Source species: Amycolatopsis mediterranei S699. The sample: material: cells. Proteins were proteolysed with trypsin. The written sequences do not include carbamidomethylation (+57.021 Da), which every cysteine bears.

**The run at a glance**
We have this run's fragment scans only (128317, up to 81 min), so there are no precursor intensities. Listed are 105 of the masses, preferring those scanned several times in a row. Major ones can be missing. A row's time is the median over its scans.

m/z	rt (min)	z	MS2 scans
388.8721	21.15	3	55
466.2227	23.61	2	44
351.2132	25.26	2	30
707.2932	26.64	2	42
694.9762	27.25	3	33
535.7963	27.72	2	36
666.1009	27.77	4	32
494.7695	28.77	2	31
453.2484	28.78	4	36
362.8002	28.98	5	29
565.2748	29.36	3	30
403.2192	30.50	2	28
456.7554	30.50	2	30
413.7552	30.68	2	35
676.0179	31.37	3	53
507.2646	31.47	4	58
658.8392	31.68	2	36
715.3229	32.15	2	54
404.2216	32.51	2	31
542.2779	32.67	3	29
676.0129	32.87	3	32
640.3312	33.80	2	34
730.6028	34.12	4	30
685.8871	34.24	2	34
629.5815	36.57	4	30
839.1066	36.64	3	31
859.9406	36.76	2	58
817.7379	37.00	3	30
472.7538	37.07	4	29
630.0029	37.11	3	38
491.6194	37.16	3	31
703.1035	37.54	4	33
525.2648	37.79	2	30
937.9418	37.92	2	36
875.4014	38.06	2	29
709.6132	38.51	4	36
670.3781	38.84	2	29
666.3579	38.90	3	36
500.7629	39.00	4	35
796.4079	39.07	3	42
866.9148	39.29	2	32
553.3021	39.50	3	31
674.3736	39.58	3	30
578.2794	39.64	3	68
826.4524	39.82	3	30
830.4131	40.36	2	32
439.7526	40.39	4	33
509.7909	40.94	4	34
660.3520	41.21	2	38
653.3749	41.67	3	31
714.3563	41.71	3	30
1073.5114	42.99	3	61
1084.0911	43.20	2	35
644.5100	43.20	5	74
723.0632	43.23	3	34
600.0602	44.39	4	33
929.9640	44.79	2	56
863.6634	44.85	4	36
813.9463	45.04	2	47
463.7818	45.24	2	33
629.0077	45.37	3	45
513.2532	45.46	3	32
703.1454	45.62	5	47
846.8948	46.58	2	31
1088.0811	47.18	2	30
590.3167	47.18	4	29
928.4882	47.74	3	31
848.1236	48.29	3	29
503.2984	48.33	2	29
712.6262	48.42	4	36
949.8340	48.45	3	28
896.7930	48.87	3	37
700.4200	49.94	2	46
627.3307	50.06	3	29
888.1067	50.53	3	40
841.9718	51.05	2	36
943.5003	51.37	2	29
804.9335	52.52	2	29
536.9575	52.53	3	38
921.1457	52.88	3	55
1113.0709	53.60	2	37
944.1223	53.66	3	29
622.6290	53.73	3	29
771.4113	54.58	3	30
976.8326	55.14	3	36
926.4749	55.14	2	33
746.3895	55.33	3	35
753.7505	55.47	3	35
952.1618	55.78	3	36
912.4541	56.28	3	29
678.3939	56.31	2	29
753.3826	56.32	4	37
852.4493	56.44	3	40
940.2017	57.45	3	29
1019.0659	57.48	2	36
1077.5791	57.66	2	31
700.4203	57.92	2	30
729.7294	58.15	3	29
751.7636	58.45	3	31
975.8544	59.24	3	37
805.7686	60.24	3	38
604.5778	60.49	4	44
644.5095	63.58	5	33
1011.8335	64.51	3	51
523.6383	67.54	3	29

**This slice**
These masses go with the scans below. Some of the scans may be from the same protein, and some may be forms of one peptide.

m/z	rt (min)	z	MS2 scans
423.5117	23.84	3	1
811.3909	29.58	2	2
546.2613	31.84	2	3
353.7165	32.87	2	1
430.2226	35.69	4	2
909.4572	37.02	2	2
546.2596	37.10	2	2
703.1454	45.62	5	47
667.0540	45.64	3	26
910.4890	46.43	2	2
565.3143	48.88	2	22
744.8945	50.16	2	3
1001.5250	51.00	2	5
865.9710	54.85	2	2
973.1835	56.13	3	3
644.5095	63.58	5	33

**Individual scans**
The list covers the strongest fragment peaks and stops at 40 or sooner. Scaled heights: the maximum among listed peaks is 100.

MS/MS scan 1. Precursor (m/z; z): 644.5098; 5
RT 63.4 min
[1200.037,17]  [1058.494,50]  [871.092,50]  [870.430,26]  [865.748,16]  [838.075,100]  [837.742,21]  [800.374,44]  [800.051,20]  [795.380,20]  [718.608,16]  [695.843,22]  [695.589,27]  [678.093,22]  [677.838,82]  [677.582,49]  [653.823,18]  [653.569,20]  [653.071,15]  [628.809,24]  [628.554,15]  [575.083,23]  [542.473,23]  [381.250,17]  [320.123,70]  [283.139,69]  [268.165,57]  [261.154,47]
Top hit: not identified

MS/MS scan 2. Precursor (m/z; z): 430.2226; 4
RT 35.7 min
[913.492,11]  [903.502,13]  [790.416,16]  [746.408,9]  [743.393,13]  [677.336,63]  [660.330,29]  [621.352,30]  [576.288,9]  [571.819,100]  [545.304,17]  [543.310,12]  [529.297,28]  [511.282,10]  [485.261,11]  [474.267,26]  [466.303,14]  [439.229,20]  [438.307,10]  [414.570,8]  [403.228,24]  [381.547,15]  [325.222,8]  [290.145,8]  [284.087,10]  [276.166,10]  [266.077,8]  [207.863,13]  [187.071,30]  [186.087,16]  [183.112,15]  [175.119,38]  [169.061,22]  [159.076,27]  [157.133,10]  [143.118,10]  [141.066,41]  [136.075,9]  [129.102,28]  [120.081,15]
Top hit: none found

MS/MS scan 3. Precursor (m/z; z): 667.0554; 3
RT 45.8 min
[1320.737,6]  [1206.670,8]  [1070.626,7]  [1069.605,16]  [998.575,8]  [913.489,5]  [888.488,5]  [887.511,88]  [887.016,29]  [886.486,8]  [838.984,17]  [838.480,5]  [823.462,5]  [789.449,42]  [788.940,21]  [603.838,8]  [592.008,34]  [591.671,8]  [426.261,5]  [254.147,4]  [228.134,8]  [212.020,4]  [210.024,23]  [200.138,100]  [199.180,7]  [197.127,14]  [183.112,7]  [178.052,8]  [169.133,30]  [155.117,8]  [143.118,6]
Top hit: no peptide assigned

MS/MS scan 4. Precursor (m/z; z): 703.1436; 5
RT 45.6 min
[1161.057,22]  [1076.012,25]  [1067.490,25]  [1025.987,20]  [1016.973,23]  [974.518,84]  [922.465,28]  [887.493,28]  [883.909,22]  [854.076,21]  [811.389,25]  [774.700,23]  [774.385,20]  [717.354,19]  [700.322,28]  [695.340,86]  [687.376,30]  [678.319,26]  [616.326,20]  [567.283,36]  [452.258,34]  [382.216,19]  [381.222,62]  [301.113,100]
Top hit: unidentified

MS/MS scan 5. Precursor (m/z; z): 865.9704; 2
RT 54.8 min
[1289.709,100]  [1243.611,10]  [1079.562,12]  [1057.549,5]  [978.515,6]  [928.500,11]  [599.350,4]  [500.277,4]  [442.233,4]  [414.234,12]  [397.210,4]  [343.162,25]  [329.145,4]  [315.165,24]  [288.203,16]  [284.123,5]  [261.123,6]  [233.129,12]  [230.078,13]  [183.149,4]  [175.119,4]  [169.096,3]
Top hit: GGDLVPLTATEFELLR
Match probability: 90%
Protein: Two-component system response regulator (RAM_45810, A0A9R0P7F3)
Fragment ions:
[1289.709,100][y11]  [1243.611,10][?]  [1079.562,12][y9]  [1057.549,5][?]  [978.515,6][y8]  [928.500,11][?]  [599.350,4][?]  [500.277,4][?]  [442.233,4][b5]  [414.234,12][a5]  [397.210,4][?]  [343.162,25][b4]  [329.145,4][?]  [315.165,24][a4]  [288.203,16][y2]  [284.123,5][?]  [261.123,6][?]  [233.129,12][?]  [230.078,13][b3]  [183.149,4][?]  [175.119,4][y1]  [169.096,3][?]

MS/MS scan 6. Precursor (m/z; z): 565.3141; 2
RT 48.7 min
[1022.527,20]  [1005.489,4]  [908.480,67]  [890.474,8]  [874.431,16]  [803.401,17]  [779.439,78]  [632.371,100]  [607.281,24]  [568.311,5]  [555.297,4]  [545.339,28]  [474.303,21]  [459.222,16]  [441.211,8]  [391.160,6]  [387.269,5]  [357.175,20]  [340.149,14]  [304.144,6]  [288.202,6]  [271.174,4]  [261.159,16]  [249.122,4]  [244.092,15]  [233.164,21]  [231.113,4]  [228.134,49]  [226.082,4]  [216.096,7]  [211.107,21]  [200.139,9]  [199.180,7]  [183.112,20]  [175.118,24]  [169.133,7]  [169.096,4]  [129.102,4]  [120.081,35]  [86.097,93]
Top hit: unidentified

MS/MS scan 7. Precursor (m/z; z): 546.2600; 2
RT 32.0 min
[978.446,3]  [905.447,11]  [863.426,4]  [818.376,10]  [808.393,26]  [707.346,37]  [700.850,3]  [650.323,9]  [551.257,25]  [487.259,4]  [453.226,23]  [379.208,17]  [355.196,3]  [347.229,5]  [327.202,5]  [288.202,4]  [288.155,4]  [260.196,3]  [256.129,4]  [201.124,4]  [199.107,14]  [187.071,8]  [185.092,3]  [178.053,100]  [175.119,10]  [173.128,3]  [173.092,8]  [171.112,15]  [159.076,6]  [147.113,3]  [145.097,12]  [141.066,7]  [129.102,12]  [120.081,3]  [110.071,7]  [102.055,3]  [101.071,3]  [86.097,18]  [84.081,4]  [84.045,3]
Top hit: ADPTGVGDGFR
Match probability: 99%
Protein: Adenosine kinase (RAM_11155, A0A9R0U7K0)
Fragment ions:
[978.446,3][?]  [905.447,11][y9]  [863.426,4][?]  [818.376,10][?]  [808.393,26][y8]  [707.346,37][y7]  [700.850,3][?]  [650.323,9][y6]  [551.257,25][y5]  [487.259,4][?]  [453.226,23][y9++]  [379.208,17][y3]  [355.196,3][internal PTGV]  [347.229,5][?]  [327.202,5][?]  [288.202,4][?]  [288.155,4][?]  [260.196,3][?]  [256.129,4][a3]  [201.124,4][?]  [199.107,14][internal PT]  [187.071,8][b2]  [185.092,3][?]  [178.053,100][?]  [175.119,10][y1]  [173.128,3][?]  [173.092,8][?]  [171.112,15][internal PT-CO]  [159.076,6][a2]  [147.113,3][?]  [145.097,12][?]  [141.066,7][?]  [129.102,12][?]  [120.081,3][imm. F]  [110.071,7][?]  [102.055,3][?]  [101.071,3][?]  [86.097,18][?]  [84.081,4][?]  [84.045,3][?]

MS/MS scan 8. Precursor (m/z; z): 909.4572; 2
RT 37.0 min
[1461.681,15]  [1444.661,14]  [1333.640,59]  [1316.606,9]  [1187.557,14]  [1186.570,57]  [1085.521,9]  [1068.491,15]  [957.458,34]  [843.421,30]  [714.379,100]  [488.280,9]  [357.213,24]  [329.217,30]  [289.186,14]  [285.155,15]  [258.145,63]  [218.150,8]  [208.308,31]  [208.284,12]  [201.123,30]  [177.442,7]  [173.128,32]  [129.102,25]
Top hit: SIGVQFTQNEPEQAAAK
Match probability: 99%
Protein: Sugar ABC transporter periplasmic protein (RAM_08080, A0A9R0U6Z0)
Fragment ions:
[1461.681,15][?]  [1444.661,14][y13-NH3]  [1333.640,59][y12]  [1316.606,9][y12-NH3]  [1187.557,14][?]  [1186.570,57][y11]  [1085.521,9][y10]  [1068.491,15][y10-NH3]  [957.458,34][y9]  [843.421,30][y8]  [714.379,100][y7]  [488.280,9][y5]  [357.213,24][b4]  [329.217,30][a4]  [289.186,14][y3]  [285.155,15][internal GVQ]  [258.145,63][b3]  [218.150,8][y2]  [208.308,31][?]  [208.284,12][?]  [201.123,30][b2]  [177.442,7][?]  [173.128,32][a2]  [129.102,25][y1-H2O]

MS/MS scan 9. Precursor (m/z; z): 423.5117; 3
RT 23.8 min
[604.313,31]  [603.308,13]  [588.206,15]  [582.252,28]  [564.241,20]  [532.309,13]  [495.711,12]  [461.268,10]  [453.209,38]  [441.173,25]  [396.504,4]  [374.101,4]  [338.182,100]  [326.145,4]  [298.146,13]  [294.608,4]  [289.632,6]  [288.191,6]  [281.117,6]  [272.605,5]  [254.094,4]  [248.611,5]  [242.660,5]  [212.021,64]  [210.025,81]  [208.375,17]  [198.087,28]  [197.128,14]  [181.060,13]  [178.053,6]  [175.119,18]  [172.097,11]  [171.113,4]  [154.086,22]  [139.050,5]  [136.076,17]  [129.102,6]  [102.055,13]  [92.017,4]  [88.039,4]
Top hit: no peptide assigned

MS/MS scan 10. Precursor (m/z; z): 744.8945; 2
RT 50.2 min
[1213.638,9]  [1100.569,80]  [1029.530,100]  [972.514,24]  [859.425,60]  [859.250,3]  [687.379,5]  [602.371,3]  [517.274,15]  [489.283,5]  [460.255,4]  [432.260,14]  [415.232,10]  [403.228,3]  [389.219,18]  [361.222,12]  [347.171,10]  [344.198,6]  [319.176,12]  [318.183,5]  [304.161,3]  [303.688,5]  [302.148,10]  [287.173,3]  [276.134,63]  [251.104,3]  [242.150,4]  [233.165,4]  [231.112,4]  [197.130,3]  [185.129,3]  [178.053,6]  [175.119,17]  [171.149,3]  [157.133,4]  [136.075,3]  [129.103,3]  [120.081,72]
Top hit: AGFLAGLDGGLNVER
Match probability: 99%
Protein: Adenosine kinase (RAM_11155, A0A9R0U7K0)
Fragment ions:
[1213.638,9][y12]  [1100.569,80][y11]  [1029.530,100][y10]  [972.514,24][b11]  [859.425,60][b10]  [859.250,3][?]  [687.379,5][y6]  [602.371,3][?]  [517.274,15][b6]  [489.283,5][a6]  [460.255,4][b5]  [432.260,14][a5]  [415.232,10][?]  [403.228,3][y3]  [389.219,18][b4]  [361.222,12][a4]  [347.171,10][?]  [344.198,6][?]  [319.176,12][?]  [318.183,5][internal GFL]  [304.161,3][y2]  [303.688,5][?]  [302.148,10][?]  [287.173,3][?]  [276.134,63][b3]  [251.104,3][?]  [242.150,4][internal LAG]  [233.165,4][?]  [231.112,4][?]  [197.130,3][?]  [185.129,3][internal LA]  [178.053,6][?]  [175.119,17][y1]  [171.149,3][?]  [157.133,4][internal LA-CO]  [136.075,3][?]  [129.103,3][?]  [120.081,72][imm. F]

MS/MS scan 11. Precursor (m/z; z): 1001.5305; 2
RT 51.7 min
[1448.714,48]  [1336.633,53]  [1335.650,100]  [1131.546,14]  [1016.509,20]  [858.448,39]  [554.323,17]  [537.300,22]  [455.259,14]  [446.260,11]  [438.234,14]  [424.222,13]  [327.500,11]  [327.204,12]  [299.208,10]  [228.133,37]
Top hit: VGAVNLIGFDASPSEVEGLK
Match probability: 90%
Protein: Sugar ABC transporter periplasmic protein (RAM_08080, A0A9R0U6Z0)
Fragment ions:
[1448.714,48][y14]  [1336.633,53][?]  [1335.650,100][y13]  [1131.546,14][y11]  [1016.509,20][y10]  [858.448,39][y8]  [554.323,17][b6]  [537.300,22][b6-NH3]  [455.259,14][?]  [446.260,11][y4]  [438.234,14][?]  [424.222,13][b5-NH3]  [327.500,11][?]  [327.204,12][b4]  [299.208,10][y3-H2O]  [228.133,37][b3]

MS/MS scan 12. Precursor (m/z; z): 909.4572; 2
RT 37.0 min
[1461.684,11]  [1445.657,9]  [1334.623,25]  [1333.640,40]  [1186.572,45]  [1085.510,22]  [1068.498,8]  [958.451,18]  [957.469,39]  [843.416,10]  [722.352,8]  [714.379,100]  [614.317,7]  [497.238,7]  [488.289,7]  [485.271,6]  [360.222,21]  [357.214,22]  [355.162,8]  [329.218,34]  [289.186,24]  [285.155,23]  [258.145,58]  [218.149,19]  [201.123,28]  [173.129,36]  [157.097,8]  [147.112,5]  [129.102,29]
The same precursor as scan 8 and at about the same time. The peaks in common include that scan's y3, y5, y7, y8, y9, y10, y11 and y12.
Top hit: SIGVQFTQNEPEQAAAK
Match probability: 99%
Protein: Sugar ABC transporter periplasmic protein (RAM_08080, A0A9R0U6Z0)
Fragment ions:
[1461.684,11][y13]  [1445.657,9][?]  [1334.623,25][?]  [1333.640,40][y12]  [1186.572,45][y11]  [1085.510,22][y10]  [1068.498,8][y10-NH3]  [958.451,18][b9-NH3]  [957.469,39][y9]  [843.416,10][y8]  [722.352,8][y13-H2O++]  [714.379,100][y7]  [614.317,7][?]  [497.238,7][internal PEQAA]  [488.289,7][y5]  [485.271,6][b5]  [360.222,21][y4]  [357.214,22][b4]  [355.162,8][internal PEQ]  [329.218,34][a4]  [289.186,24][y3]  [285.155,23][internal GVQ]  [258.145,58][b3]  [218.149,19][y2]  [201.123,28][b2]  [173.129,36][a2]  [157.097,8][internal GV]  [147.112,5][y1]  [129.102,29][y1-H2O]

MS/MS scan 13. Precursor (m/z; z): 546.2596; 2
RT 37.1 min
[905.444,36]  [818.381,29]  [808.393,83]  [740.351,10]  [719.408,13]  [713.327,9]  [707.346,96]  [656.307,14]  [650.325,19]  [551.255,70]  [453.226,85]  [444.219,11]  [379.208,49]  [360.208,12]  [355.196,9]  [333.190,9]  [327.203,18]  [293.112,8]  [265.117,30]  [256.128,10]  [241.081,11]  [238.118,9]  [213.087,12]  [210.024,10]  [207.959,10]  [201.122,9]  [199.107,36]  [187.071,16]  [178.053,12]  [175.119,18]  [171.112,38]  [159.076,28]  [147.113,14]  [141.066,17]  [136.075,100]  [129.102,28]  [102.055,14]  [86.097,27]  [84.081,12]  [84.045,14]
The same precursor as scan 7, but 5 min later. Shared peaks include scan 7's y1, y3, y5, y6, y7, y8, y9 and y9++.
Top hit: ADPTGVGDGFR
Match probability: 99%
Protein: Adenosine kinase (RAM_11155, A0A9R0U7K0)
Fragment ions:
[905.444,36][y9]  [818.381,29][?]  [808.393,83][y8]  [740.351,10][?]  [719.408,13][?]  [713.327,9][?]  [707.346,96][y7]  [656.307,14][?]  [650.325,19][y6]  [551.255,70][y5]  [453.226,85][y9++]  [444.219,11][y9-H2O++]  [379.208,49][y3]  [360.208,12][?]  [355.196,9][internal PTGV]  [333.190,9][?]  [327.203,18][?]  [293.112,8][?]  [265.117,30][?]  [256.128,10][a3]  [241.081,11][?]  [238.118,9][?]  [213.087,12][internal DP]  [210.024,10][?]  [207.959,10][?]  [201.122,9][?]  [199.107,36][internal PT]  [187.071,16][b2]  [178.053,12][?]  [175.119,18][y1]  [171.112,38][internal PT-CO]  [159.076,28][a2]  [147.113,14][?]  [141.066,17][?]  [136.075,100][?]  [129.102,28][?]  [102.055,14][?]  [86.097,27][?]  [84.081,12][?]  [84.045,14][?]

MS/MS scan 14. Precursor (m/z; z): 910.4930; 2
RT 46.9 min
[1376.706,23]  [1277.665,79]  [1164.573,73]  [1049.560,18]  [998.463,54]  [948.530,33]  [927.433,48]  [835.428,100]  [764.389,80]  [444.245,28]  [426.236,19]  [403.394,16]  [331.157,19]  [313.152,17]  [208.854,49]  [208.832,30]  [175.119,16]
Top hit: SGSVLVLDTIAGTSTTAAR
Match probability: 90%
Protein: Sugar ABC transporter periplasmic protein (RAM_08080, A0A9R0U6Z0)
Fragment ions:
[1376.706,23][?]  [1277.665,79][y13]  [1164.573,73][y12]  [1049.560,18][y11]  [998.463,54][?]  [948.530,33][?]  [927.433,48][?]  [835.428,100][y9]  [764.389,80][y8]  [444.245,28][b5]  [426.236,19][b5-H2O]  [403.394,16][?]  [331.157,19][b4]  [313.152,17][b4-H2O]  [208.854,49][?]  [208.832,30][?]  [175.119,16][y1]

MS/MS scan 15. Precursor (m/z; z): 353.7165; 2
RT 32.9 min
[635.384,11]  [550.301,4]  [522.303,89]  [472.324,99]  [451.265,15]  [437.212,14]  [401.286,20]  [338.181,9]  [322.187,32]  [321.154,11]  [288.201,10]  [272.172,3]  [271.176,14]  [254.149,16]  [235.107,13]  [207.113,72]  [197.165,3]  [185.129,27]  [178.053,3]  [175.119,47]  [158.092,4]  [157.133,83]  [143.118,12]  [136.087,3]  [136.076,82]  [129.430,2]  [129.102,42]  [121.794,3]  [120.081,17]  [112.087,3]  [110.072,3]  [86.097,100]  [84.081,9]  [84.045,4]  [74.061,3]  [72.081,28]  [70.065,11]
Top hit: no peptide assigned

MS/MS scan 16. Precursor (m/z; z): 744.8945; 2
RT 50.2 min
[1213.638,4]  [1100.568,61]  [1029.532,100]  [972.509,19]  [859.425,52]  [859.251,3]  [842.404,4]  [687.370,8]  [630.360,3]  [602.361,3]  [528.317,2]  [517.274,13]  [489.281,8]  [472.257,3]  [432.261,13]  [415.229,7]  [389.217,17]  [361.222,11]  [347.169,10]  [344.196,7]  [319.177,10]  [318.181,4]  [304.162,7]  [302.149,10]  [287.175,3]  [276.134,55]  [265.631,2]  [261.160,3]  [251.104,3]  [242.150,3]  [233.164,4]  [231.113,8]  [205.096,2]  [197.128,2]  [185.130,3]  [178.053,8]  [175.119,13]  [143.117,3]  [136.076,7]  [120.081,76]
Same precursor as scan 10 and at about the same time. Shared peaks include that scan's b10, b11, y1, y2, y6, y10, y11 and y12.
Top hit: AGFLAGLDGGLNVER
Match probability: 99%
Protein: Adenosine kinase (RAM_11155, A0A9R0U7K0)
Fragment ions:
[1213.638,4][y12]  [1100.568,61][y11]  [1029.532,100][y10]  [972.509,19][b11]  [859.425,52][b10]  [859.251,3][?]  [842.404,4][y8-NH3]  [687.370,8][y6]  [630.360,3][b7]  [602.361,3][a7]  [528.317,2][?]  [517.274,13][b6]  [489.281,8][a6]  [472.257,3][?]  [432.261,13][?]  [415.229,7][?]  [389.217,17][b4]  [361.222,11][a4]  [347.169,10][?]  [344.196,7][?]  [319.177,10][?]  [318.181,4][internal GFL]  [304.162,7][y2]  [302.149,10][?]  [287.175,3][?]  [276.134,55][b3]  [265.631,2][?]  [261.160,3][internal FL]  [251.104,3][?]  [242.150,3][internal LAG]  [233.164,4][internal FL-CO]  [231.113,8][?]  [205.096,2][internal GF]  [197.128,2][?]  [185.130,3][internal LA]  [178.053,8][?]  [175.119,13][y1]  [143.117,3][?]  [136.076,7][?]  [120.081,76][imm. F]

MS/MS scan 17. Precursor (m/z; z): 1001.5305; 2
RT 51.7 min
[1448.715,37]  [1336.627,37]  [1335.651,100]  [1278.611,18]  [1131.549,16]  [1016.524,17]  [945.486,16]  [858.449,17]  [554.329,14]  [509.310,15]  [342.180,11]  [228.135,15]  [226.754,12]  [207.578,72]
The same precursor as scan 11 and at about the same time. The peaks in common include scan 11's b3, b6, y8, y10, y11, y13 and y14.
Top hit: VGAVNLIGFDASPSEVEGLK
Match probability: 90%
Protein: Sugar ABC transporter periplasmic protein (RAM_08080, A0A9R0U6Z0)
Fragment ions:
[1448.715,37][y14]  [1336.627,37][?]  [1335.651,100][y13]  [1278.611,18][y12]  [1131.549,16][y11]  [1016.524,17][y10]  [945.486,16][y9]  [858.449,17][y8]  [554.329,14][b6]  [509.310,15][?]  [342.180,11][?]  [228.135,15][b3]  [226.754,12][?]  [207.578,72][?]

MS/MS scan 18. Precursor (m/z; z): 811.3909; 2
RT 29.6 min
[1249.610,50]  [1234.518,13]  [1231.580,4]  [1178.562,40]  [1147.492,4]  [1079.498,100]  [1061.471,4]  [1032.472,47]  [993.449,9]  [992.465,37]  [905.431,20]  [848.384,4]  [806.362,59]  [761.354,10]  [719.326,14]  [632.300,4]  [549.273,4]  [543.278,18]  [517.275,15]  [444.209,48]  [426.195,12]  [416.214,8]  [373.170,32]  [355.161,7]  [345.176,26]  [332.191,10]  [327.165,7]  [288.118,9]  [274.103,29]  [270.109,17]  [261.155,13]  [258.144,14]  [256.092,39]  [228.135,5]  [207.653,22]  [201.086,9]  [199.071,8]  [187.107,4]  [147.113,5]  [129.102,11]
Top hit: DTGVAVSSVSSDNAAGGK
Match probability: 99%
Protein: Sugar ABC transporter periplasmic protein (RAM_08080, A0A9R0U6Z0)
Fragment ions:
[1249.610,50][y14]  [1234.518,13][?]  [1231.580,4][y14-H2O]  [1178.562,40][y13]  [1147.492,4][?]  [1079.498,100][y12]  [1061.471,4][y12-H2O]  [1032.472,47][?]  [993.449,9][?]  [992.465,37][y11]  [905.431,20][y10]  [848.384,4][?]  [806.362,59][y9]  [761.354,10][?]  [719.326,14][y8]  [632.300,4][y7]  [549.273,4][?]  [543.278,18][b6]  [517.275,15][y6]  [444.209,48][b5]  [426.195,12][b5-H2O]  [416.214,8][a5]  [373.170,32][b4]  [355.161,7][b4-H2O]  [345.176,26][a4]  [332.191,10][y4]  [327.165,7][?]  [288.118,9][?]  [274.103,29][b3]  [270.109,17][?]  [261.155,13][y3]  [258.144,14][internal TGV]  [256.092,39][b3-H2O]  [228.135,5][internal GVA]  [207.653,22][?]  [201.086,9][?]  [199.071,8][b2-H2O]  [187.107,4][y2-NH3]  [147.113,5][y1]  [129.102,11][y1-H2O]

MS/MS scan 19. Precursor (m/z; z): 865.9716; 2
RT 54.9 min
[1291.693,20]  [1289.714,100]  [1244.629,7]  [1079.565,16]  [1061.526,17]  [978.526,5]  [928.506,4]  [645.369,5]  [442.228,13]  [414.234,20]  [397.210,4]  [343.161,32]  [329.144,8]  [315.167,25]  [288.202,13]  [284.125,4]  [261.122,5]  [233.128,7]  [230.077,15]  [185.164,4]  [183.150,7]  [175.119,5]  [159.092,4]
Same precursor as scan 5 and at about the same time. Recurring here: scan 5's b3, b4, b5, y1, y2, y8, y9 and y11.
Top hit: GGDLVPLTATEFELLR
Match probability: 90%
Protein: Two-component system response regulator (RAM_45810, A0A9R0P7F3)
Fragment ions:
[1291.693,20][?]  [1289.714,100][y11]  [1244.629,7][?]  [1079.565,16][y9]  [1061.526,17][?]  [978.526,5][y8]  [928.506,4][?]  [645.369,5][?]  [442.228,13][b5]  [414.234,20][a5]  [397.210,4][?]  [343.161,32][b4]  [329.144,8][?]  [315.167,25][a4]  [288.202,13][y2]  [284.125,4][?]  [261.122,5][?]  [233.128,7][?]  [230.077,15][b3]  [185.164,4][?]  [183.150,7][?]  [175.119,5][y1]  [159.092,4][?]

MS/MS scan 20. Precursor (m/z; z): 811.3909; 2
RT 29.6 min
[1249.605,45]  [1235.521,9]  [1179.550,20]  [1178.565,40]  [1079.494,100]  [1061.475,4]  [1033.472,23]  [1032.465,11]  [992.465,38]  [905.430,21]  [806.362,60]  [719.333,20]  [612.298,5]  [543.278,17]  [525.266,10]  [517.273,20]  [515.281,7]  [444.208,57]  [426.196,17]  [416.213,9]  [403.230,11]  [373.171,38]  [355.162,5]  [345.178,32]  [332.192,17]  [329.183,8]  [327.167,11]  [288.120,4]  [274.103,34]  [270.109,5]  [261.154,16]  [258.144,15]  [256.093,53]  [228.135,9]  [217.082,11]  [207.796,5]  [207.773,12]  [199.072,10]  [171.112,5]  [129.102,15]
Same precursor as scan 18 and at about the same time. Recurring here: scan 18's y6, y8, y9, y10, y11, y12, y13 and y14.
Top hit: DTGVAVSSVSSDNAAGGK
Match probability: 99%
Protein: Sugar ABC transporter periplasmic protein (RAM_08080, A0A9R0U6Z0)
Fragment ions:
[1249.605,45][y14]  [1235.521,9][?]  [1179.550,20][?]  [1178.565,40][y13]  [1079.494,100][y12]  [1061.475,4][y12-H2O]  [1033.472,23][?]  [1032.465,11][?]  [992.465,38][y11]  [905.430,21][y10]  [806.362,60][y9]  [719.333,20][y8]  [612.298,5][b7-H2O]  [543.278,17][b6]  [525.266,10][b6-H2O]  [517.273,20][y6]  [515.281,7][a6]  [444.208,57][b5]  [426.196,17][b5-H2O]  [416.213,9][a5]  [403.230,11][y5]  [373.171,38][b4]  [355.162,5][b4-H2O]  [345.178,32][a4]  [332.192,17][y4]  [329.183,8][internal TGVA]  [327.167,11][?]  [288.120,4][?]  [274.103,34][b3]  [270.109,5][?]  [261.154,16][y3]  [258.144,15][internal TGV]  [256.093,53][b3-H2O]  [228.135,9][internal GVA]  [217.082,11][b2]  [207.796,5][?]  [207.773,12][?]  [199.072,10][b2-H2O]  [171.112,5][internal VA]  [129.102,15][y1-H2O]

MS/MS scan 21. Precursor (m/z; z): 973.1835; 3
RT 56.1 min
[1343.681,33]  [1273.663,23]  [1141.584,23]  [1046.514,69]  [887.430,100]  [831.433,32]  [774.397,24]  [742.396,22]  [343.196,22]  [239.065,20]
Top hit: VTAALSSTPDLIGVFATNLNTGEGAATGLR
Match probability: 60%
Could also be: something else - 40%
Protein: Sugar ABC transporter periplasmic protein (RAM_08080, A0A9R0U6Z0), if the peptide is right
Fragment ions:
[1343.681,33][?]  [1273.663,23][y13]  [1141.584,23][y12-H2O]  [1046.514,69][y11]  [887.430,100][?]  [831.433,32][y9]  [774.397,24][y8]  [742.396,22][?]  [343.196,22][b4]  [239.065,20][?]

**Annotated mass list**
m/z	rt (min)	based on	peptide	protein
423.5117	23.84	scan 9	not assigned	-
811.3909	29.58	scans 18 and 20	DTGVAVSSVSSDNAAGGK	Sugar ABC transporter periplasmic protein (A0A9R0U6Z0)
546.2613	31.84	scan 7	ADPTGVGDGFR	Adenosine kinase (A0A9R0U7K0)
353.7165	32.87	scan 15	not assigned	-
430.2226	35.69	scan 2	not assigned	-
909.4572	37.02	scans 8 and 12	SIGVQFTQNEPEQAAAK	Sugar ABC transporter periplasmic protein (A0A9R0U6Z0)
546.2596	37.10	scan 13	ADPTGVGDGFR	Adenosine kinase (A0A9R0U7K0)
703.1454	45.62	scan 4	not assigned	-
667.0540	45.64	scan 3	not assigned	-
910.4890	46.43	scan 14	SGSVLVLDTIAGTSTTAAR	Sugar ABC transporter periplasmic protein (A0A9R0U6Z0)
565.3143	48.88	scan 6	not assigned	-
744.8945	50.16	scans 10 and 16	AGFLAGLDGGLNVER	Adenosine kinase (A0A9R0U7K0)
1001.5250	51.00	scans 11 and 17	VGAVNLIGFDASPSEVEGLK	Sugar ABC transporter periplasmic protein (A0A9R0U6Z0)
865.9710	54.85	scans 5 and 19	GGDLVPLTATEFELLR	Two-component system response regulator (A0A9R0P7F3)
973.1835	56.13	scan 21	VTAALSSTPDLIGVFATNLNTGEGAATGLR (uncertain)	Sugar ABC transporter periplasmic protein (A0A9R0U6Z0), if the peptide is right
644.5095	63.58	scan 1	not assigned	-

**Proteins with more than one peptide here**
- Scans 7, 10, 13 and 16: 2 peptides of Adenosine kinase (RAM_11155, A0A9R0U7K0). These scans cover residues 246-271 of its 322 residues.
- Scans 8, 11, 12, 14, 17, 18 and 20: 4 peptides of Sugar ABC transporter periplasmic protein (RAM_08080, A0A9R0U6Z0). These scans cover residues 136-153, 167-185, 201-217 and 252-271 of its 331 residues. Scan 21 may belong here too.